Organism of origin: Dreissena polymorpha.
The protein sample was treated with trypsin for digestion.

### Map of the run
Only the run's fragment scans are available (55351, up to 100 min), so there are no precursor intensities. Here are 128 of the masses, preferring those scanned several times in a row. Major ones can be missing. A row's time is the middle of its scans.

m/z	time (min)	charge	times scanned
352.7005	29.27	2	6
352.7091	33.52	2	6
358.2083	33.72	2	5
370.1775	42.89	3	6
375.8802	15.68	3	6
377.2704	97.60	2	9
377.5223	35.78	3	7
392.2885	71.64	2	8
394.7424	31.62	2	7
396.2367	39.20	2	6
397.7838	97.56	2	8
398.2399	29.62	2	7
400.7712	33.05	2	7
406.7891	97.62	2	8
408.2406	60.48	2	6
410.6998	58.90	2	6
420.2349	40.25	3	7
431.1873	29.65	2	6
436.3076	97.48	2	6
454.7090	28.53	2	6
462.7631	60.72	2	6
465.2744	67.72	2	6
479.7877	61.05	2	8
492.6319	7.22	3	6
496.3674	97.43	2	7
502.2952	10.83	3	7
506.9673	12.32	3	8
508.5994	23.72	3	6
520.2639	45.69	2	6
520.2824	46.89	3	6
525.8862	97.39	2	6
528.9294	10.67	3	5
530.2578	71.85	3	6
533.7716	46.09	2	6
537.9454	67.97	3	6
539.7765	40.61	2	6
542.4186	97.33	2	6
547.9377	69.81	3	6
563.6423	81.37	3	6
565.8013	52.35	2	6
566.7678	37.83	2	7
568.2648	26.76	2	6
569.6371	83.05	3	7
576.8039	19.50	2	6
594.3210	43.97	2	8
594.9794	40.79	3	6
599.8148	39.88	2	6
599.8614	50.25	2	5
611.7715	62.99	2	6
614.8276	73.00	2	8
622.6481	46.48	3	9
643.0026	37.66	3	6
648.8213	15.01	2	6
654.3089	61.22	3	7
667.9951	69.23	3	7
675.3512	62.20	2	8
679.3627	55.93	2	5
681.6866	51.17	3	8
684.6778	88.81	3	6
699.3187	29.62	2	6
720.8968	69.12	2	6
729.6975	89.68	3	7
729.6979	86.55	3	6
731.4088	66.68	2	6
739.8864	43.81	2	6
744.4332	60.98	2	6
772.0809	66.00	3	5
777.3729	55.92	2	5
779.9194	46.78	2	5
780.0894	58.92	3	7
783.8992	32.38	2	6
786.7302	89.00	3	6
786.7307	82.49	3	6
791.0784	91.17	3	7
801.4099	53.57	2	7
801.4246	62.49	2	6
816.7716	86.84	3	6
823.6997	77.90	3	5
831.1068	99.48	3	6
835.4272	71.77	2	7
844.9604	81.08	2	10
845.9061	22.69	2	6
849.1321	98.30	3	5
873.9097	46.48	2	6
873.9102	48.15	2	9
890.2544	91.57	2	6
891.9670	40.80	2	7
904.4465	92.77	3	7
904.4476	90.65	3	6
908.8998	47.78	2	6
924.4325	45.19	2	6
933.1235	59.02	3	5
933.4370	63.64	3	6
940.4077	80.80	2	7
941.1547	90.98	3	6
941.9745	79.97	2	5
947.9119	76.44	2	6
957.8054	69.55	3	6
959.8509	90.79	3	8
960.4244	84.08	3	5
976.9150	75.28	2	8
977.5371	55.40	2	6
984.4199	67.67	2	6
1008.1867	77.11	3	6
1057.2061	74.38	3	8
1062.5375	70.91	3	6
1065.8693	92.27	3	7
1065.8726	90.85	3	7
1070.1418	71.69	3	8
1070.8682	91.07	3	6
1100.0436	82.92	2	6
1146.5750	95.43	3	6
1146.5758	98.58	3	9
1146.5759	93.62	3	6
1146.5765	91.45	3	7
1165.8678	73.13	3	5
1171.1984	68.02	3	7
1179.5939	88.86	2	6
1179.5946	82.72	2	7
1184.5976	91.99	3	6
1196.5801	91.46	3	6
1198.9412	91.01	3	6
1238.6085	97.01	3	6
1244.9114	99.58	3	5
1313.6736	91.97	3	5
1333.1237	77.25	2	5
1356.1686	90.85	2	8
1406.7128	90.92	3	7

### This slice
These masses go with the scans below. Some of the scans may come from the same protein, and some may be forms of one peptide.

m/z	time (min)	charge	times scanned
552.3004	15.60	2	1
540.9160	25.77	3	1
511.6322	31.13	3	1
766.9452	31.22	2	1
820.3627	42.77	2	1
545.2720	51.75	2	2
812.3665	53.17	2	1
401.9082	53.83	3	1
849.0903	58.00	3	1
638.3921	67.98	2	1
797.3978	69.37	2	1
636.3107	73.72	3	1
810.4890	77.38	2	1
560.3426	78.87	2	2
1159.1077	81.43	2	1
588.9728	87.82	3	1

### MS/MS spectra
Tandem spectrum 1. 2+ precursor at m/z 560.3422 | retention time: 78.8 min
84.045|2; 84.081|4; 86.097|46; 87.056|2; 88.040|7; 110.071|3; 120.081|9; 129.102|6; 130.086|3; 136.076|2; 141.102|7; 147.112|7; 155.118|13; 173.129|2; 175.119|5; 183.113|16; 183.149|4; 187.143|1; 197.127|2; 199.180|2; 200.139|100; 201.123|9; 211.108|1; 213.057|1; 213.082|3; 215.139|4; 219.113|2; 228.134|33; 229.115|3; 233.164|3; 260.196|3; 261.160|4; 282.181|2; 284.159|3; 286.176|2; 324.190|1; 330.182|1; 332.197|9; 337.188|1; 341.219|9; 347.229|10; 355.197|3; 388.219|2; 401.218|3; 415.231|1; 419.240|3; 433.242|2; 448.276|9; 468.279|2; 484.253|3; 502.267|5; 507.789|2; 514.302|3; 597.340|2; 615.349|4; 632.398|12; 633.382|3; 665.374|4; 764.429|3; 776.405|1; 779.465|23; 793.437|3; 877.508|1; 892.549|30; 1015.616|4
Putative IDs:
  NILFALTSIK (confidence 99%)
From: Small ribosomal subunit protein uS13 (DPMN_152535, A0A9D4FJ26)
Explained peaks:
| m/z | ion |
|---|---|
| 84.081 | imm(K-NH3) |
| 86.097 | imm(L/I) |
| 87.056 | a1 |
| 120.081 | imm(F) |
| 129.102 | y1-H2O |
| 130.086 | y1-NH3 |
| 147.112 | y1 |
| 173.129 | int. SI-CO |
| 183.113 | int. SI-H2O |
| 187.143 | int. LT-CO |
| 197.127 | int. LT-H2O |
| 200.139 | a2 |
| 201.123 | int. SI |
| 211.108 | b2-NH3 |
| 215.139 | int. LT |
| 219.113 | int. FA |
| 228.134 | b2 |
| 233.164 | int. LF-CO |
| 260.196 | y2 |
| 261.160 | int. LF |
| 286.176 | int. ALT |
| 324.190 | b3-NH3 |
| 332.197 | int. LFA |
| 341.219 | b3 |
| 347.229 | y3 |
| 433.242 | int. FALT |
| 448.276 | y4 |
| 632.398 | y6 |
| 779.465 | y7 |
| 892.549 | y8 |

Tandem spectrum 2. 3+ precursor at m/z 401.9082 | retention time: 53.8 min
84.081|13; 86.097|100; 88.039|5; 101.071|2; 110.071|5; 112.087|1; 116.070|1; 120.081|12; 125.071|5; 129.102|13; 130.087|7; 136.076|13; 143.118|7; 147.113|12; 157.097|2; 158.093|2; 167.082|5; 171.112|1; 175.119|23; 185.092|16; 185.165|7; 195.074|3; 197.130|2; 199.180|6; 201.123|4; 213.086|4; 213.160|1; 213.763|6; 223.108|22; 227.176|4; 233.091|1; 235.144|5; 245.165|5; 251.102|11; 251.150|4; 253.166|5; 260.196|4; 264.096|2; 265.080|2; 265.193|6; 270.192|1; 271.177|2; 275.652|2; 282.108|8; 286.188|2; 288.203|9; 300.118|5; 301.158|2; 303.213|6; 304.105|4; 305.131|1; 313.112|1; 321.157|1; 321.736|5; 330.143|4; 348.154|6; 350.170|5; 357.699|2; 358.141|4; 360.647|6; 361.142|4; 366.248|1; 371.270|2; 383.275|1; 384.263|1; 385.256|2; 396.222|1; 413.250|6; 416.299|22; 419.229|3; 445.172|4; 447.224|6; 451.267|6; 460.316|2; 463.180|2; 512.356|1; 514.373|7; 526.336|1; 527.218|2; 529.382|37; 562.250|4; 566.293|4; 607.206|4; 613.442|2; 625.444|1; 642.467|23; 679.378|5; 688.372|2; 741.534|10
Putative IDs:
  [-17.0265]-QFRM[+15.9949]ILRLK (confidence 35%)
From: B box-type domain-containing protein (DPMN_102940, A0A9D4HDJ2), if the peptide is right
Explained peaks:
| m/z | ion |
|---|---|
| 84.081 | imm(K-NH3) |
| 86.097 | imm(L/I) |
| 101.071 | imm(Q) |
| 112.087 | imm(R-NH3) |
| 120.081 | imm(F) |
| 129.102 | y1-H2O |
| 130.087 | y1-NH3 |
| 147.113 | y1 |
| 260.196 | y2 |
| 265.193 | y4^2 |
| 321.736 | y5^2 |
| 383.275 | int. ILR |
| 416.299 | y3 |
| 512.356 | y4-NH3 |
| 529.382 | y4 |
| 562.250 | b4 |
| 625.444 | y5-NH3 |
| 642.467 | y5 |

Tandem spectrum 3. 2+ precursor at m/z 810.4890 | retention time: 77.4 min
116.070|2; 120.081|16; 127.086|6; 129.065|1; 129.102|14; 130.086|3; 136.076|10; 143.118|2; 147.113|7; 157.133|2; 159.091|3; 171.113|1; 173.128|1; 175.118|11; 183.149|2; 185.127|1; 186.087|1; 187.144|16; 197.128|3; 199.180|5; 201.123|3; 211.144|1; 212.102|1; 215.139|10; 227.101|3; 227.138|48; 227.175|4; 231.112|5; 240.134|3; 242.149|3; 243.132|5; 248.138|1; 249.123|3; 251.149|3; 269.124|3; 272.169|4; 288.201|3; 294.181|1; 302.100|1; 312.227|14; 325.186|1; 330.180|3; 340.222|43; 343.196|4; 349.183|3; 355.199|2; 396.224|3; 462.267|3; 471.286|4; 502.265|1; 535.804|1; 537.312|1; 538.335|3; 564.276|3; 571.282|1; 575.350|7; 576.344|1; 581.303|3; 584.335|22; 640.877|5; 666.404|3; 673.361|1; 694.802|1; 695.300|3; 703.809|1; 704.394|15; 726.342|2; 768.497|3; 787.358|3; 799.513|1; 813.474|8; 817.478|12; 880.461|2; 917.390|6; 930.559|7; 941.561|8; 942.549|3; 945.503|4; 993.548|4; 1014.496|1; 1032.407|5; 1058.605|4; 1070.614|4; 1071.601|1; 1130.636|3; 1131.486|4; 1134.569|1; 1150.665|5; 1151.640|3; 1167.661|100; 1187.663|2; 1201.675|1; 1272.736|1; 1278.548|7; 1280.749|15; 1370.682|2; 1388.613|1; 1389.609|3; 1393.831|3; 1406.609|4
Putative IDs:
  [+42.0106]-ALIIPEKFQHILR (confidence 99%)
From: Small ribosomal subunit protein uS13 (DPMN_152535, A0A9D4FJ26)
Explained peaks:
| m/z | ion |
|---|---|
| 120.081 | imm(F) |
| 175.118 | y1 |
| 183.149 | int. IP-CO |
| 199.180 | int. LI-CO |
| 211.144 | int. IP |
| 227.101 | int. PE |
| 227.138 | b2 |
| 227.175 | int. LI |
| 251.149 | int. HI |
| 288.201 | y2 |
| 312.227 | a3 |
| 340.222 | b3 |
| 355.199 | int. PEK |
| 471.286 | y7^2 |
| 502.265 | int. PEKF |
| 535.804 | y8^2 |
| 584.335 | y9^2 |
| 640.877 | y10^2 |
| 666.404 | y5 |
| 813.474 | y6 |
| 941.561 | y7 |
| 1070.614 | y8 |
| 1167.661 | y9 |
| 1201.675 | b10-H2O |
| 1280.749 | y10 |
| 1393.831 | y11 |

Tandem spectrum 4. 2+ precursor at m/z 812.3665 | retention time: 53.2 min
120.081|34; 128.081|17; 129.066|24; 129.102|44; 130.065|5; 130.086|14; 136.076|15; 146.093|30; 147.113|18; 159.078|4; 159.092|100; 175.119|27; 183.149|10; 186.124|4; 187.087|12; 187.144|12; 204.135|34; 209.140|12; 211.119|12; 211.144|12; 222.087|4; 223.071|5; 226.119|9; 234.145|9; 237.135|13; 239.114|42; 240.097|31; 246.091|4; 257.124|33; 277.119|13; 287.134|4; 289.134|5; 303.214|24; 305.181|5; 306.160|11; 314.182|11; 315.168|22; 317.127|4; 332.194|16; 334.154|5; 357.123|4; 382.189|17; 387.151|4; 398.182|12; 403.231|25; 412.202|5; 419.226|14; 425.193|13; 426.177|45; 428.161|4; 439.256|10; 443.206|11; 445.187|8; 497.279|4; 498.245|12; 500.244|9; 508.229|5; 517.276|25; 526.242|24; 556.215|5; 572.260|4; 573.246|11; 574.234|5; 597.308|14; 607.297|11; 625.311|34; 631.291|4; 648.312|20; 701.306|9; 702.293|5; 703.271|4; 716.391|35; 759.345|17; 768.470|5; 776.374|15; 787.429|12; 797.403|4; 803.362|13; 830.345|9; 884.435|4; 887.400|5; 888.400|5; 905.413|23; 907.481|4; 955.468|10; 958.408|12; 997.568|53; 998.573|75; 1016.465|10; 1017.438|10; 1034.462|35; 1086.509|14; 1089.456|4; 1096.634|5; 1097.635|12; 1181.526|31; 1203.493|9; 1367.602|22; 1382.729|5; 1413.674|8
Putative IDs:
  QQWFEEQMNAQGK (confidence 99%)
From: Uncharacterized protein (DPMN_113168, A0A9D4KHY8)
Explained peaks:
| m/z | ion |
|---|---|
| 120.081 | imm(F) |
| 129.102 | y1-H2O |
| 130.086 | y1-NH3 |
| 147.113 | y1 |
| 159.092 | imm(W) |
| 186.124 | y2-H2O |
| 204.135 | y2 |
| 239.114 | b2-H2O |
| 240.097 | b2-NH3 |
| 246.091 | int. MN |
| 257.124 | b2 |
| 277.119 | int. FE |
| 306.160 | int. WF-CO |
| 314.182 | y3-H2O |
| 315.168 | y3-NH3 |
| 317.127 | int. MNA |
| 332.194 | y3 |
| 334.154 | int. WF |
| 387.151 | int. EEQ |
| 403.231 | y4 |
| 425.193 | b3-H2O |
| 426.177 | b3-NH3 |
| 443.206 | b3 |
| 445.187 | int. QMNA |
| 500.244 | y5-NH3 |
| 517.276 | y5 |
| 572.260 | b4-H2O |
| 573.246 | b4-NH3 |
| 631.291 | y6-NH3 |
| 648.312 | y6 |
| 701.306 | b5-H2O |
| 702.293 | b5-NH3 |
| 759.345 | y7-NH3 |
| 776.374 | y7 |
| 803.362 | prec-H2O^2 |
| 830.345 | b6-H2O |
| 887.400 | y8-H2O |
| 888.400 | y8-NH3 |
| 905.413 | y8 |
| 958.408 | b7-H2O |
| 1016.465 | y9-H2O |
| 1017.438 | y9-NH3 |
| 1034.462 | y9 |
| 1089.456 | b8-H2O |
| 1181.526 | y10 |
| 1203.493 | b9-H2O |
| 1367.602 | y11 |

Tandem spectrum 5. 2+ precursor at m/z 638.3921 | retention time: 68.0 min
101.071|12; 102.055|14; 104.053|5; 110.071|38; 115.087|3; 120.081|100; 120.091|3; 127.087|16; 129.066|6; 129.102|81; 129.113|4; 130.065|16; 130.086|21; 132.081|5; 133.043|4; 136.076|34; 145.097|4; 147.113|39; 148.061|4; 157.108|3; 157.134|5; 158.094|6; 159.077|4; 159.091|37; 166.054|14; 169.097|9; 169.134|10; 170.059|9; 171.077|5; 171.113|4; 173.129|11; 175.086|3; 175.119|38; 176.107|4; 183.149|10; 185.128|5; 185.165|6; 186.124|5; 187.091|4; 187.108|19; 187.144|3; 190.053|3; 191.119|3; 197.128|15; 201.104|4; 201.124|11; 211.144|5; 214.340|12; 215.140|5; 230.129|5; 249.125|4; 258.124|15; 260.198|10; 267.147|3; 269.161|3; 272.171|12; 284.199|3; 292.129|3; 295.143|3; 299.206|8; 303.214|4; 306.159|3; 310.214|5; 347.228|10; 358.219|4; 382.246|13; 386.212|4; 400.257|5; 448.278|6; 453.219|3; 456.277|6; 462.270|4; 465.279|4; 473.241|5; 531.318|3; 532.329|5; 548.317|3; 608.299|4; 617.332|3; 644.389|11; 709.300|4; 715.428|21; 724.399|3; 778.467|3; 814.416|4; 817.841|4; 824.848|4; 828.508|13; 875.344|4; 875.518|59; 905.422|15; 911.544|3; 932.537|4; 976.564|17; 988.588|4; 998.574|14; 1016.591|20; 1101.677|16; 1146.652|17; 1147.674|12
Compared with scan 1, this peptide measures about 156.10 Da heavier. Recurring here: scan 1's y1, y2, y3 and y4.
Putative IDs:
  RNILFALTSIK (confidence 98%)
From: Small ribosomal subunit protein uS13 (DPMN_152535, A0A9D4FJ26)
Explained peaks:
| m/z | ion |
|---|---|
| 120.081 | imm(F) |
| 129.102 | y1-H2O |
| 129.113 | a1 |
| 130.086 | y1-NH3 |
| 147.113 | y1 |
| 260.198 | y2 |
| 347.228 | y3 |
| 358.219 | b6^2 |
| 448.278 | y4 |
| 456.277 | b8-H2O^2 |
| 465.279 | b8^2 |
| 644.389 | b5 |
| 715.428 | b6 |
| 828.508 | b7 |
| 875.518 | y8-NH3 |
| 911.544 | b8-H2O |
| 998.574 | b9-H2O |
| 1016.591 | b9 |
| 1101.677 | y10-H2O |

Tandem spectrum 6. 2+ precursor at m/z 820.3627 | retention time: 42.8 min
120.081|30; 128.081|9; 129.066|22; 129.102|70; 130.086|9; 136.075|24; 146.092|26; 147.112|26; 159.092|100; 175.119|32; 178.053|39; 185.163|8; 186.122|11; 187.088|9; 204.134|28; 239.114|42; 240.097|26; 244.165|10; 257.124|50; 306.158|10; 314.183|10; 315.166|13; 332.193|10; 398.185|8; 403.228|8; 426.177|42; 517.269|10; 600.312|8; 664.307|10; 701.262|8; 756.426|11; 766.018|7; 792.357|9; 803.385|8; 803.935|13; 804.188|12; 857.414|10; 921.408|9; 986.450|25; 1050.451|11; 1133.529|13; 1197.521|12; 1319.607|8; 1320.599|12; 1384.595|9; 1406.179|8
Compared with scan 4, the neutral mass is about 15.99 Da heavier. The peaks in common include that scan's b2, y1, y2, y3, y4 and y5. Moved by the same mass: that scan's y6 to 664.307, y7 to 792.357, y8 to 921.408, y9 to 1050.451, y10 to 1197.521.
Putative IDs:
  QQWFEEQM[+15.9949]NAQGK (confidence 99%)
From: Uncharacterized protein (DPMN_113168, A0A9D4KHY8)
Explained peaks:
| m/z | ion |
|---|---|
| 120.081 | imm(F) |
| 129.102 | y1-H2O |
| 130.086 | y1-NH3 |
| 147.112 | y1 |
| 159.092 | imm(W) |
| 186.122 | y2-H2O |
| 204.134 | y2 |
| 239.114 | b2-H2O |
| 240.097 | b2-NH3 |
| 257.124 | b2 |
| 314.183 | y3-H2O |
| 315.166 | y3-NH3 |
| 332.193 | y3 |
| 403.228 | y4 |
| 426.177 | b3-NH3 |
| 517.269 | y5 |
| 600.312 | y6-CH4SO |
| 664.307 | y6 |
| 792.357 | y7 |
| 857.414 | y8-CH4SO |
| 921.408 | y8 |
| 986.450 | y9-CH4SO |
| 1050.451 | y9 |
| 1197.521 | y10 |
| 1319.607 | y11-CH4SO |

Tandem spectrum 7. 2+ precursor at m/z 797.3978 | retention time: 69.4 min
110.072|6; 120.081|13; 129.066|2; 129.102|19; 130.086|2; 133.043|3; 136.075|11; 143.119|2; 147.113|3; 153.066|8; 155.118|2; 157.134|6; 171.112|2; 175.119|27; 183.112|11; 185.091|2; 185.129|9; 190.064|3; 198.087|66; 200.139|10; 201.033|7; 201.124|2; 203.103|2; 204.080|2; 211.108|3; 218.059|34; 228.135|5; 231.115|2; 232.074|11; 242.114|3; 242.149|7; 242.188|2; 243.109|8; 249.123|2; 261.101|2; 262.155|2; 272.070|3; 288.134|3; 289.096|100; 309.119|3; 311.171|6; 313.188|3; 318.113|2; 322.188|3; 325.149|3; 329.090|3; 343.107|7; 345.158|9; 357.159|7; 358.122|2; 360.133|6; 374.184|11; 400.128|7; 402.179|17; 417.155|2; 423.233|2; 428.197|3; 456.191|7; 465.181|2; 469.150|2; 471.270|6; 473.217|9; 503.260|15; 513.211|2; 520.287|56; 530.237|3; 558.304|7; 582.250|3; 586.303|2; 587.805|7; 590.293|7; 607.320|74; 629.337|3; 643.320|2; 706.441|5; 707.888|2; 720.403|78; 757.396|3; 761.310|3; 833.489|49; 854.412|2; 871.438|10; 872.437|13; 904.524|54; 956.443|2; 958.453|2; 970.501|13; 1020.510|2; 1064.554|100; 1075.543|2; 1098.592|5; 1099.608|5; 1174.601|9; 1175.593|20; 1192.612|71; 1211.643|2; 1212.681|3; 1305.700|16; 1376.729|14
Putative IDs:
  GC[+57.0215]ALQC[+57.0215]AILSPTFR (confidence 99%)
From: Uncharacterized protein (DPMN_113168, A0A9D4KHY8)
Explained peaks:
| m/z | ion |
|---|---|
| 120.081 | imm(F) |
| 133.043 | imm(C(cam)) |
| 157.134 | int. AL-CO |
| 175.119 | y1 |
| 183.112 | int. LS-H2O |
| 185.091 | int. SP |
| 185.129 | int. AL |
| 190.064 | a2 |
| 201.124 | int. LS |
| 204.080 | int. C[+57.0215]A-CO |
| 218.059 | b2 |
| 232.074 | int. C[+57.0215]A |
| 242.149 | int. LQ |
| 249.123 | int. TF |
| 261.101 | a3 |
| 289.096 | b3 |
| 313.188 | int. ALQ |
| 322.188 | y2 |
| 345.158 | int. C[+57.0215]AL |
| 360.133 | int. QC[+57.0215]A |
| 374.184 | a4 |
| 402.179 | b4 |
| 423.233 | y3 |
| 473.217 | int. C[+57.0215]ALQ |
| 503.260 | y4-NH3 |
| 513.211 | b5-NH3 |
| 520.287 | y4 |
| 530.237 | b5 |
| 587.805 | y10-H2O^2 |
| 590.293 | y5-NH3 |
| 607.320 | y5 |
| 720.403 | y6 |
| 761.310 | b7 |
| 833.489 | y7 |
| 904.524 | y8 |
| 1064.554 | y9 |
| 1174.601 | y10-H2O |
| 1175.593 | y10-NH3 |
| 1192.612 | y10 |
| 1305.700 | y11 |
| 1376.729 | y12 |

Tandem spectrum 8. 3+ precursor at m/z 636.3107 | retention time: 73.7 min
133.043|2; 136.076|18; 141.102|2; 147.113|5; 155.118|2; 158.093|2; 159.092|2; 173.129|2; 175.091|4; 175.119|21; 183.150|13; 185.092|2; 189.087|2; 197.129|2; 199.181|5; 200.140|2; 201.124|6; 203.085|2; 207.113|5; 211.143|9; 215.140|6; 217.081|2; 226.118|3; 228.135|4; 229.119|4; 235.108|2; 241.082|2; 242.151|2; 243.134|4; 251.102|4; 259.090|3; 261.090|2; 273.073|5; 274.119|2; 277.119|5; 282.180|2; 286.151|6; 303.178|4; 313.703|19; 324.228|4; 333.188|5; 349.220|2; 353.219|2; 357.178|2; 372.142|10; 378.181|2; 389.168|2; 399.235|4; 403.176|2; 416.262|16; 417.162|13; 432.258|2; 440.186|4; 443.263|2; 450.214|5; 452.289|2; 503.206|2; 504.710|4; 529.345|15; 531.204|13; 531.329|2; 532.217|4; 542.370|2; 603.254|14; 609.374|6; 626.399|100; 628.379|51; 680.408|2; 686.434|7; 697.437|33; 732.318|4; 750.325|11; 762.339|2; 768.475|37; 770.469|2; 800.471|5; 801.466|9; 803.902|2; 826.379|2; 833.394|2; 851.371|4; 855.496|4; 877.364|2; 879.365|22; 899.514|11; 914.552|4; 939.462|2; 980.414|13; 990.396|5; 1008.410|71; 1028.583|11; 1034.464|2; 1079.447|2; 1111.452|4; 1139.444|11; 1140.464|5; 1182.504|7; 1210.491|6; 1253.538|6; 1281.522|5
Putative IDs:
  MDRAEFEEMAAPLLQR (confidence 99%)
From: Uncharacterized protein (DPMN_113168, A0A9D4KHY8)
Explained peaks:
| m/z | ion |
|---|---|
| 158.093 | y1-NH3 |
| 175.091 | int. MA-CO |
| 175.119 | y1 |
| 183.150 | int. PL-CO |
| 203.085 | int. MA |
| 211.143 | int. PL |
| 242.151 | int. LQ |
| 261.090 | int. EM |
| 277.119 | int. EF |
| 282.180 | int. APL |
| 286.151 | y2-NH3 |
| 303.178 | y2 |
| 313.703 | y5^2 |
| 324.228 | int. PLL |
| 349.220 | y6^2 |
| 353.219 | int. AAPL |
| 399.235 | y3-NH3 |
| 403.176 | b3 |
| 416.262 | y3 |
| 440.186 | b7^2 |
| 452.289 | int. PLLQ |
| 504.710 | b8^2 |
| 529.345 | y4 |
| 603.254 | b5 |
| 609.374 | y5-NH3 |
| 626.399 | y5 |
| 680.408 | y6-NH3 |
| 697.437 | y6 |
| 732.318 | b6-H2O |
| 750.325 | b6 |
| 768.475 | y7 |
| 851.371 | a7 |
| 879.365 | b7 |
| 899.514 | y8 |
| 980.414 | a8 |
| 990.396 | b8-H2O |
| 1008.410 | b8 |
| 1111.452 | a9 |
| 1139.444 | b9 |
| 1210.491 | b10 |
| 1253.538 | a11 |
| 1281.522 | b11 |

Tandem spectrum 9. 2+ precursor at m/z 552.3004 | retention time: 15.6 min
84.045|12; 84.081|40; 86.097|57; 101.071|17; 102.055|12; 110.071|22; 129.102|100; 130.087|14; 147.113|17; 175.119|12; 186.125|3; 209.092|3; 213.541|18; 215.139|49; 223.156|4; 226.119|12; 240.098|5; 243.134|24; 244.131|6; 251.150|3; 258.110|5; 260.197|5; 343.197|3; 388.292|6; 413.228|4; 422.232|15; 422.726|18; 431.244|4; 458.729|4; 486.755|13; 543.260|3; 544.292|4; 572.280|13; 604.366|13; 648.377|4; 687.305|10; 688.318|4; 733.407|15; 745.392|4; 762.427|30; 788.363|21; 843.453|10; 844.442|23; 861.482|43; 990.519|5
Putative IDs:
  LEQESEKLK (confidence 99%)
From: Uncharacterized protein (DPMN_113168, A0A9D4KHY8)
Explained peaks:
| m/z | ion |
|---|---|
| 84.045 | imm(E-H2O) |
| 84.081 | imm(K-NH3) |
| 86.097 | imm(L/I) |
| 101.071 | imm(Q) |
| 102.055 | imm(E) |
| 129.102 | y1-H2O |
| 130.087 | y1-NH3 |
| 147.113 | y1 |
| 215.139 | a2 |
| 240.098 | int. EQ-H2O |
| 243.134 | b2 |
| 258.110 | int. EQ |
| 260.197 | y2 |
| 343.197 | a3 |
| 388.292 | y3 |
| 422.232 | y7-H2O^2 |
| 422.726 | y7-NH3^2 |
| 431.244 | y7^2 |
| 486.755 | y8-H2O^2 |
| 604.366 | y5 |
| 733.407 | y6 |
| 843.453 | y7-H2O |
| 844.442 | y7-NH3 |
| 861.482 | y7 |
| 990.519 | y8 |

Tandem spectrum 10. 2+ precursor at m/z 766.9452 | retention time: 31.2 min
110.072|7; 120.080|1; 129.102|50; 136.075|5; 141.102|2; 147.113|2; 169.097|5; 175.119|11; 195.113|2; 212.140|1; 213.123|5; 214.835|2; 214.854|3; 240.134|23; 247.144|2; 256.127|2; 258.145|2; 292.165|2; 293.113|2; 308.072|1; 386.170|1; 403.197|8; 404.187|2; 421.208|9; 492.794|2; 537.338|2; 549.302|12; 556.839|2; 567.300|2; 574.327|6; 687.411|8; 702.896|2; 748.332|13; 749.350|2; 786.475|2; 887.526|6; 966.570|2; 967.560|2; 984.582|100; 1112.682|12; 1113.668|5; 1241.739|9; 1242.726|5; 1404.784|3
Putative IDs:
  KYEKPTVLASQIR (confidence 99%)
From: Uncharacterized protein (DPMN_113168, A0A9D4KHY8)
Explained peaks:
| m/z | ion |
|---|---|
| 136.075 | imm(Y) |
| 175.119 | y1 |
| 240.134 | int. EK-H2O |
| 258.145 | int. EK |
| 292.165 | b2 |
| 293.113 | int. YE |
| 403.197 | b3-H2O |
| 421.208 | b3 |
| 492.794 | y9^2 |
| 549.302 | b4 |
| 556.839 | y10^2 |
| 574.327 | y5 |
| 687.411 | y6 |
| 702.896 | y12^2 |
| 786.475 | y7 |
| 887.526 | y8 |
| 966.570 | y9-H2O |
| 967.560 | y9-NH3 |
| 984.582 | y9 |
| 1112.682 | y10 |
| 1404.784 | y12 |

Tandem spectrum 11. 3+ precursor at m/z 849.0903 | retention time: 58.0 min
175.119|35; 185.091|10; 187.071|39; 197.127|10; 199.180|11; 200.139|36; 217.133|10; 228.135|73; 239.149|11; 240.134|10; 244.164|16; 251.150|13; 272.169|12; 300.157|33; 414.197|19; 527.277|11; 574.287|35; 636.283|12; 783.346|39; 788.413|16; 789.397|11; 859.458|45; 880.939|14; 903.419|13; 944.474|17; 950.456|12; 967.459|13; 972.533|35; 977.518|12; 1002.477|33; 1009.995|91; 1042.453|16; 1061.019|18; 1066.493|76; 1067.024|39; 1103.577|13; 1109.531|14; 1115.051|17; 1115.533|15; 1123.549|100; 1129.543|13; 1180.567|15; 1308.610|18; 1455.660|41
Putative IDs:
  DAINLMQERENQMIAQDRLEK (confidence 90%)
From: Uncharacterized protein (DPMN_113168, A0A9D4KHY8)
Explained peaks:
| m/z | ion |
|---|---|
| 187.071 | b2 |
| 300.157 | b3 |
| 414.197 | b4 |
| 527.277 | b5 |
| 788.413 | y6 |
| 859.458 | y7 |
| 944.474 | y15^2 |
| 972.533 | y8 |
| 1009.995 | y16^2 |
| 1103.577 | y9 |
| 1115.051 | y18-NH3^2 |
| 1123.549 | y18^2 |

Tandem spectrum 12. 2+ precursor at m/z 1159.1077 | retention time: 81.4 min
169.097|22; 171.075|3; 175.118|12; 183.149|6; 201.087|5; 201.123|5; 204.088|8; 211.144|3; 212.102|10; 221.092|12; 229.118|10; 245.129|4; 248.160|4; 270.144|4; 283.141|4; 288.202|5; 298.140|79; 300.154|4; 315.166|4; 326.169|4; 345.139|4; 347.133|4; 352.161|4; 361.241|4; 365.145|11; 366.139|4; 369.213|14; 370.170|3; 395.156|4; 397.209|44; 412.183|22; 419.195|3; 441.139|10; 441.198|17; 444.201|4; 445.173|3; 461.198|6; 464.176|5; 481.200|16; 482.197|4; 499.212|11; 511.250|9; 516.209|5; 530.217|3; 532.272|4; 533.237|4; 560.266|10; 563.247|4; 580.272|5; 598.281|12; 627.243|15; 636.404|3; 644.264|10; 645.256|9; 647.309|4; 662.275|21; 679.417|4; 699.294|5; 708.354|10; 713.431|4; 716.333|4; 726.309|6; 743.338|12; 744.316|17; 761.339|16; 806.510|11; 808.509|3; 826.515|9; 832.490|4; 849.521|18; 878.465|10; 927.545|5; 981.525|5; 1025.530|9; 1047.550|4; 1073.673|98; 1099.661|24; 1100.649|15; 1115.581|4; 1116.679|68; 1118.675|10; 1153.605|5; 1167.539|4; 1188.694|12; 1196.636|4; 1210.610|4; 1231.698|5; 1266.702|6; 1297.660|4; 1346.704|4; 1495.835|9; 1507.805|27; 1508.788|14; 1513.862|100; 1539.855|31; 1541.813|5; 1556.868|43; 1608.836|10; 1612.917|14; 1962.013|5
Putative IDs:
  YSNPAEVPIDDPGIGLFK[+43.0058]ITK (confidence 80%)
From: Uncharacterized protein (DPMN_113168, A0A9D4KHY8), if the peptide is right
Explained peaks:
| m/z | ion |
|---|---|
| 248.160 | y2 |
| 283.141 | int. NPA |
| 298.140 | int. PAE |
| 300.154 | int. AEV |
| 326.169 | int. EVP |
| 347.133 | b3-H2O |
| 361.241 | y3 |
| 365.145 | b3 |
| 370.170 | int. SNPA |
| 397.209 | int. PAEV |
| 412.183 | int. NPAE |
| 441.198 | int. PIDD |
| 445.173 | b4-NH3 |
| 516.209 | b5-NH3 |
| 533.237 | b5 |
| 644.264 | b6-H2O |
| 645.256 | b6-NH3 |
| 662.275 | b6 |
| 679.417 | y5 |
| 743.338 | b7-H2O |
| 744.316 | b7-NH3 |
| 761.339 | b7 |
| 832.490 | y7-NH3 |
| 849.521 | y7 |
| 1025.530 | y19-NH3^2 |
| 1099.661 | y10-NH3 |
| 1116.679 | y10 |
| 1231.698 | y11 |
| 1539.855 | y14-NH3 |
| 1556.868 | y14 |

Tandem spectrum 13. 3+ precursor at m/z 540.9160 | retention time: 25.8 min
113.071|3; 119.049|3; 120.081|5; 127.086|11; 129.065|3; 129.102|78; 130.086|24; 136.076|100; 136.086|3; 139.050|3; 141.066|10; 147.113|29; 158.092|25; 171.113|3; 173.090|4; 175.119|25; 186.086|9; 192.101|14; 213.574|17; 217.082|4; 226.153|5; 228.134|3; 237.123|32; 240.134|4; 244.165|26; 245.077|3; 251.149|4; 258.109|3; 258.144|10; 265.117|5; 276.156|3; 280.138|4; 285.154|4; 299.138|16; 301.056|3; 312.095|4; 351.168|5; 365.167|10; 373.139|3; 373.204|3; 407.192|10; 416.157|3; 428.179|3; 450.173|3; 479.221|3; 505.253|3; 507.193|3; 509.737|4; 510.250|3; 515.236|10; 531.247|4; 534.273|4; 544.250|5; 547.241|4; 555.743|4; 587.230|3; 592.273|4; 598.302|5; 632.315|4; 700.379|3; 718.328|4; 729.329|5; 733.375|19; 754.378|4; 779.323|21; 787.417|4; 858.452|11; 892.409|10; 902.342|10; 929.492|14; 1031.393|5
Putative IDs:
  NAKYDHLGAEDMEK (confidence 99%)
From: Uncharacterized protein (DPMN_113168, A0A9D4KHY8)
Explained peaks:
| m/z | ion |
|---|---|
| 129.102 | y1-H2O |
| 130.086 | y1-NH3 |
| 136.076 | imm(Y) |
| 147.113 | y1 |
| 158.092 | a2 |
| 186.086 | b2 |
| 258.109 | int. GAE |
| 258.144 | y2-H2O |
| 276.156 | y2 |
| 365.167 | b6^2 |
| 407.192 | y3 |
| 416.157 | int. YDH |
| 479.221 | y12^3 |
| 515.236 | y9^2 |
| 544.250 | int. KYDH |
| 592.273 | b5 |
| 718.328 | y12^2 |
| 729.329 | b6 |
| 779.323 | y7 |
| 892.409 | y8 |
Probably co-isolated: NAVEAAHAASPGWGKR/3 at m/z 541.28, with y1 175.119, b3 285.154, y7 787.417, y8 858.452, y9 929.492

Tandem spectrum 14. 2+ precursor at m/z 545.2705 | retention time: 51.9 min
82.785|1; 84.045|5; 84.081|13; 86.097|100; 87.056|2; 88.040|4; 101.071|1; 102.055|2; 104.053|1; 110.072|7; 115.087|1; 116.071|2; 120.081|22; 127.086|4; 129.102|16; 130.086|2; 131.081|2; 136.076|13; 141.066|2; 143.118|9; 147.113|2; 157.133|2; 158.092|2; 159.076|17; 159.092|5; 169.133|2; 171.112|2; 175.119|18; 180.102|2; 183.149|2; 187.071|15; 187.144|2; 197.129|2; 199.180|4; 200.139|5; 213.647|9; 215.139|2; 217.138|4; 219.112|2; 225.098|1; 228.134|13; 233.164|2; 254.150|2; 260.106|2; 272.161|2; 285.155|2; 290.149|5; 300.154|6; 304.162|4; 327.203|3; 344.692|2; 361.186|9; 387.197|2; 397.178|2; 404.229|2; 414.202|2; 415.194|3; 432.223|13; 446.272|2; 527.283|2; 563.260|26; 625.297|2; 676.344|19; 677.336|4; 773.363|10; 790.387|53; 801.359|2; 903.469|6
Compared with scan 11, this peptide measures about 1455.72 Da lighter. Recurring here: that scan's b2, b3, b4 and b5.
Putative IDs:
  DAINLMQER (confidence 99%)
From: Uncharacterized protein (DPMN_113168, A0A9D4KHY8)
Explained peaks:
| m/z | ion |
|---|---|
| 84.045 | imm(E-H2O) |
| 86.097 | imm(L/I) |
| 87.056 | imm(N) |
| 88.040 | a1 |
| 101.071 | imm(Q) |
| 102.055 | imm(E) |
| 104.053 | imm(M) |
| 158.092 | y1-NH3 |
| 159.076 | a2 |
| 175.119 | y1 |
| 187.071 | b2 |
| 200.139 | int. IN-CO |
| 228.134 | int. IN |
| 260.106 | int. MQ |
| 272.161 | a3 |
| 300.154 | b3 |
| 304.162 | y2 |
| 414.202 | b4 |
| 415.194 | y3-NH3 |
| 432.223 | y3 |
| 527.283 | b5 |
| 563.260 | y4 |
| 676.344 | y5 |
| 773.363 | y6-NH3 |
| 790.387 | y6 |
| 903.469 | y7 |

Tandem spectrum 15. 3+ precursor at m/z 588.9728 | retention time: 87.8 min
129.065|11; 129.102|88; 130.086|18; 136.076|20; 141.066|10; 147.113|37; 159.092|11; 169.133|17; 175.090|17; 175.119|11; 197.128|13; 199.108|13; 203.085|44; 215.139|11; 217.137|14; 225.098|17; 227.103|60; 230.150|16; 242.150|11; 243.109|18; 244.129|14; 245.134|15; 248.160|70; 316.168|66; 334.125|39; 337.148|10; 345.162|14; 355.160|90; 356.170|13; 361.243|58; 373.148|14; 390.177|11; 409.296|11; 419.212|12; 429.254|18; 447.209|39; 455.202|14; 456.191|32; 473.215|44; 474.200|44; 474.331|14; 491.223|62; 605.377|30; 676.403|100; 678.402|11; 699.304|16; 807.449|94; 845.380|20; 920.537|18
Putative IDs:
  QNFTPEQIMAMLLTK (confidence 99%)
From: Uncharacterized protein (DPMN_113168, A0A9D4KHY8)
Explained peaks:
| m/z | ion |
|---|---|
| 129.102 | y1-H2O |
| 130.086 | y1-NH3 |
| 147.113 | y1 |
| 175.090 | int. MA-CO |
| 197.128 | int. LT-H2O |
| 199.108 | int. TP |
| 203.085 | int. MA |
| 215.139 | int. LT |
| 217.137 | int. IM-CO |
| 225.098 | b2-H2O |
| 227.103 | int. PE |
| 230.150 | y2-H2O |
| 242.150 | int. QI |
| 243.109 | b2 |
| 245.134 | int. IM |
| 248.160 | y2 |
| 316.168 | int. IMA |
| 334.125 | int. MAM |
| 337.148 | int. PEQ-H2O |
| 355.160 | int. PEQ |
| 361.243 | y3 |
| 373.148 | b3-NH3 |
| 390.177 | b3 |
| 429.254 | int. AMLL |
| 447.209 | int. IMAM |
| 473.215 | b4-H2O |
| 474.200 | b4-NH3 |
| 474.331 | y4 |
| 491.223 | b4 |
| 605.377 | y5 |
| 676.403 | y6 |
| 699.304 | b6-H2O |
| 807.449 | y7 |
| 845.380 | b7 |
| 920.537 | y8 |

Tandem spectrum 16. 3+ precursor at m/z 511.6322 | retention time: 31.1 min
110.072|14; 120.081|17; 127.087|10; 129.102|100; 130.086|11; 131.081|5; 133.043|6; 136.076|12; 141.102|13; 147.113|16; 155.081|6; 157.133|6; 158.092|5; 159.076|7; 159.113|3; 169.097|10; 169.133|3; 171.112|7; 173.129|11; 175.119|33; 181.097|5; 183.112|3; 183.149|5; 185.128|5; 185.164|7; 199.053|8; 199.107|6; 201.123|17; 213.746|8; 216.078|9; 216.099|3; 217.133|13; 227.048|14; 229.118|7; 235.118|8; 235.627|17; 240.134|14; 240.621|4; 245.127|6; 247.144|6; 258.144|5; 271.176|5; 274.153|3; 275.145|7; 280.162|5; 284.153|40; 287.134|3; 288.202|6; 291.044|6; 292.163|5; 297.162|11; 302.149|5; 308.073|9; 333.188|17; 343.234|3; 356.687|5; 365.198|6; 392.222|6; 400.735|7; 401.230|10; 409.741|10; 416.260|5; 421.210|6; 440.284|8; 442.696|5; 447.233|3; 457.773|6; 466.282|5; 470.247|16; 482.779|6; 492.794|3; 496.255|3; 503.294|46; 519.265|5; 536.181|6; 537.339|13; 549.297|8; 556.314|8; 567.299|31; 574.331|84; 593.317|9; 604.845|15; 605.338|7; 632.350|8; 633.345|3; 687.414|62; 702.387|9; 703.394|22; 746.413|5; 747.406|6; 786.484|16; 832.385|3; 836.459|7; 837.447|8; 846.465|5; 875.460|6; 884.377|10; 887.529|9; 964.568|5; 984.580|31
The same neutral mass as scan 10, in a different charge state and at about the same time. Recurring here: that scan's b4, y1, y5, y6, y7, y8, y9 and y9^2.
Putative IDs:
  KYEKPTVLASQIR (confidence 99%)
From: Uncharacterized protein (DPMN_113168, A0A9D4KHY8)
Explained peaks:
| m/z | ion |
|---|---|
| 136.076 | imm(Y) |
| 158.092 | y1-NH3 |
| 175.119 | y1 |
| 271.176 | y2-NH3 |
| 274.153 | b2-H2O |
| 287.134 | int. ASQ |
| 288.202 | y2 |
| 292.163 | b2 |
| 365.198 | b6-H2O^2 |
| 416.260 | y3 |
| 421.210 | b3 |
| 492.794 | y9^2 |
| 503.294 | y4 |
| 549.297 | b4 |
| 556.314 | y5-H2O |
| 574.331 | y5 |
| 687.414 | y6 |
| 747.406 | b6 |
| 786.484 | y7 |
| 846.465 | b7 |
| 887.529 | y8 |
| 984.580 | y9 |
Probably co-isolated: C[+57.0215]M[+15.9949]LDIDSDPHSAR/3 at m/z 511.55, with b2 308.073, y3 333.188, y4 470.247, b4 536.181, y5 567.299

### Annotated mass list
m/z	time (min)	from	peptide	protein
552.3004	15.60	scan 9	LEQESEKLK	Uncharacterized protein (A0A9D4KHY8)
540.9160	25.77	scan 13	NAKYDHLGAEDMEK	Uncharacterized protein (A0A9D4KHY8)
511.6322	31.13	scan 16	KYEKPTVLASQIR	Uncharacterized protein (A0A9D4KHY8)
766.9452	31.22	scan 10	KYEKPTVLASQIR	Uncharacterized protein (A0A9D4KHY8)
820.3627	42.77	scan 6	QQWFEEQM[+15.9949]NAQGK	Uncharacterized protein (A0A9D4KHY8)
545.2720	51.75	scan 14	DAINLMQER	Uncharacterized protein (A0A9D4KHY8)
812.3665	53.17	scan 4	QQWFEEQMNAQGK	Uncharacterized protein (A0A9D4KHY8)
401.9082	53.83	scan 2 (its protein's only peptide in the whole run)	[-17.0265]-QFRM[+15.9949]ILRLK (only a guess)	B box-type domain-containing protein (A0A9D4HDJ2), if the peptide is right (rests on one peptide)
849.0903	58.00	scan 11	DAINLMQERENQMIAQDRLEK	Uncharacterized protein (A0A9D4KHY8)
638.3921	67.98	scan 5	RNILFALTSIK	Small ribosomal subunit protein uS13 (A0A9D4FJ26)
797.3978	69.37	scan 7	GC[+57.0215]ALQC[+57.0215]AILSPTFR	Uncharacterized protein (A0A9D4KHY8)
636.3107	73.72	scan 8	MDRAEFEEMAAPLLQR	Uncharacterized protein (A0A9D4KHY8)
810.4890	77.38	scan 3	[+42.0106]-ALIIPEKFQHILR	Small ribosomal subunit protein uS13 (A0A9D4FJ26)
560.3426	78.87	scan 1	NILFALTSIK	Small ribosomal subunit protein uS13 (A0A9D4FJ26)
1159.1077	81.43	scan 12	YSNPAEVPIDDPGIGLFK[+43.0058]ITK (uncertain)	Uncharacterized protein (A0A9D4KHY8), if the peptide is right
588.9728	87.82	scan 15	QNFTPEQIMAMLLTK	Uncharacterized protein (A0A9D4KHY8)

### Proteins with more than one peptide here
- Scans 1, 3 and 5: 3 peptides of Small ribosomal subunit protein uS13 (DPMN_152535, A0A9D4FJ26). These scans cover residues 2-14 and 24-34 of its 152 residues.
- Scans 4, 6, 7, 8, 9, 10, 11, 13, 14, 15 and 16: 9 peptides of Uncharacterized protein (DPMN_113168, A0A9D4KHY8). These scans cover residues 112-126, 268-276, 303-318, 377-390, 607-627, 735-748, 757-769 and 772-784 of its 855 residues. Scan 12 may belong here too.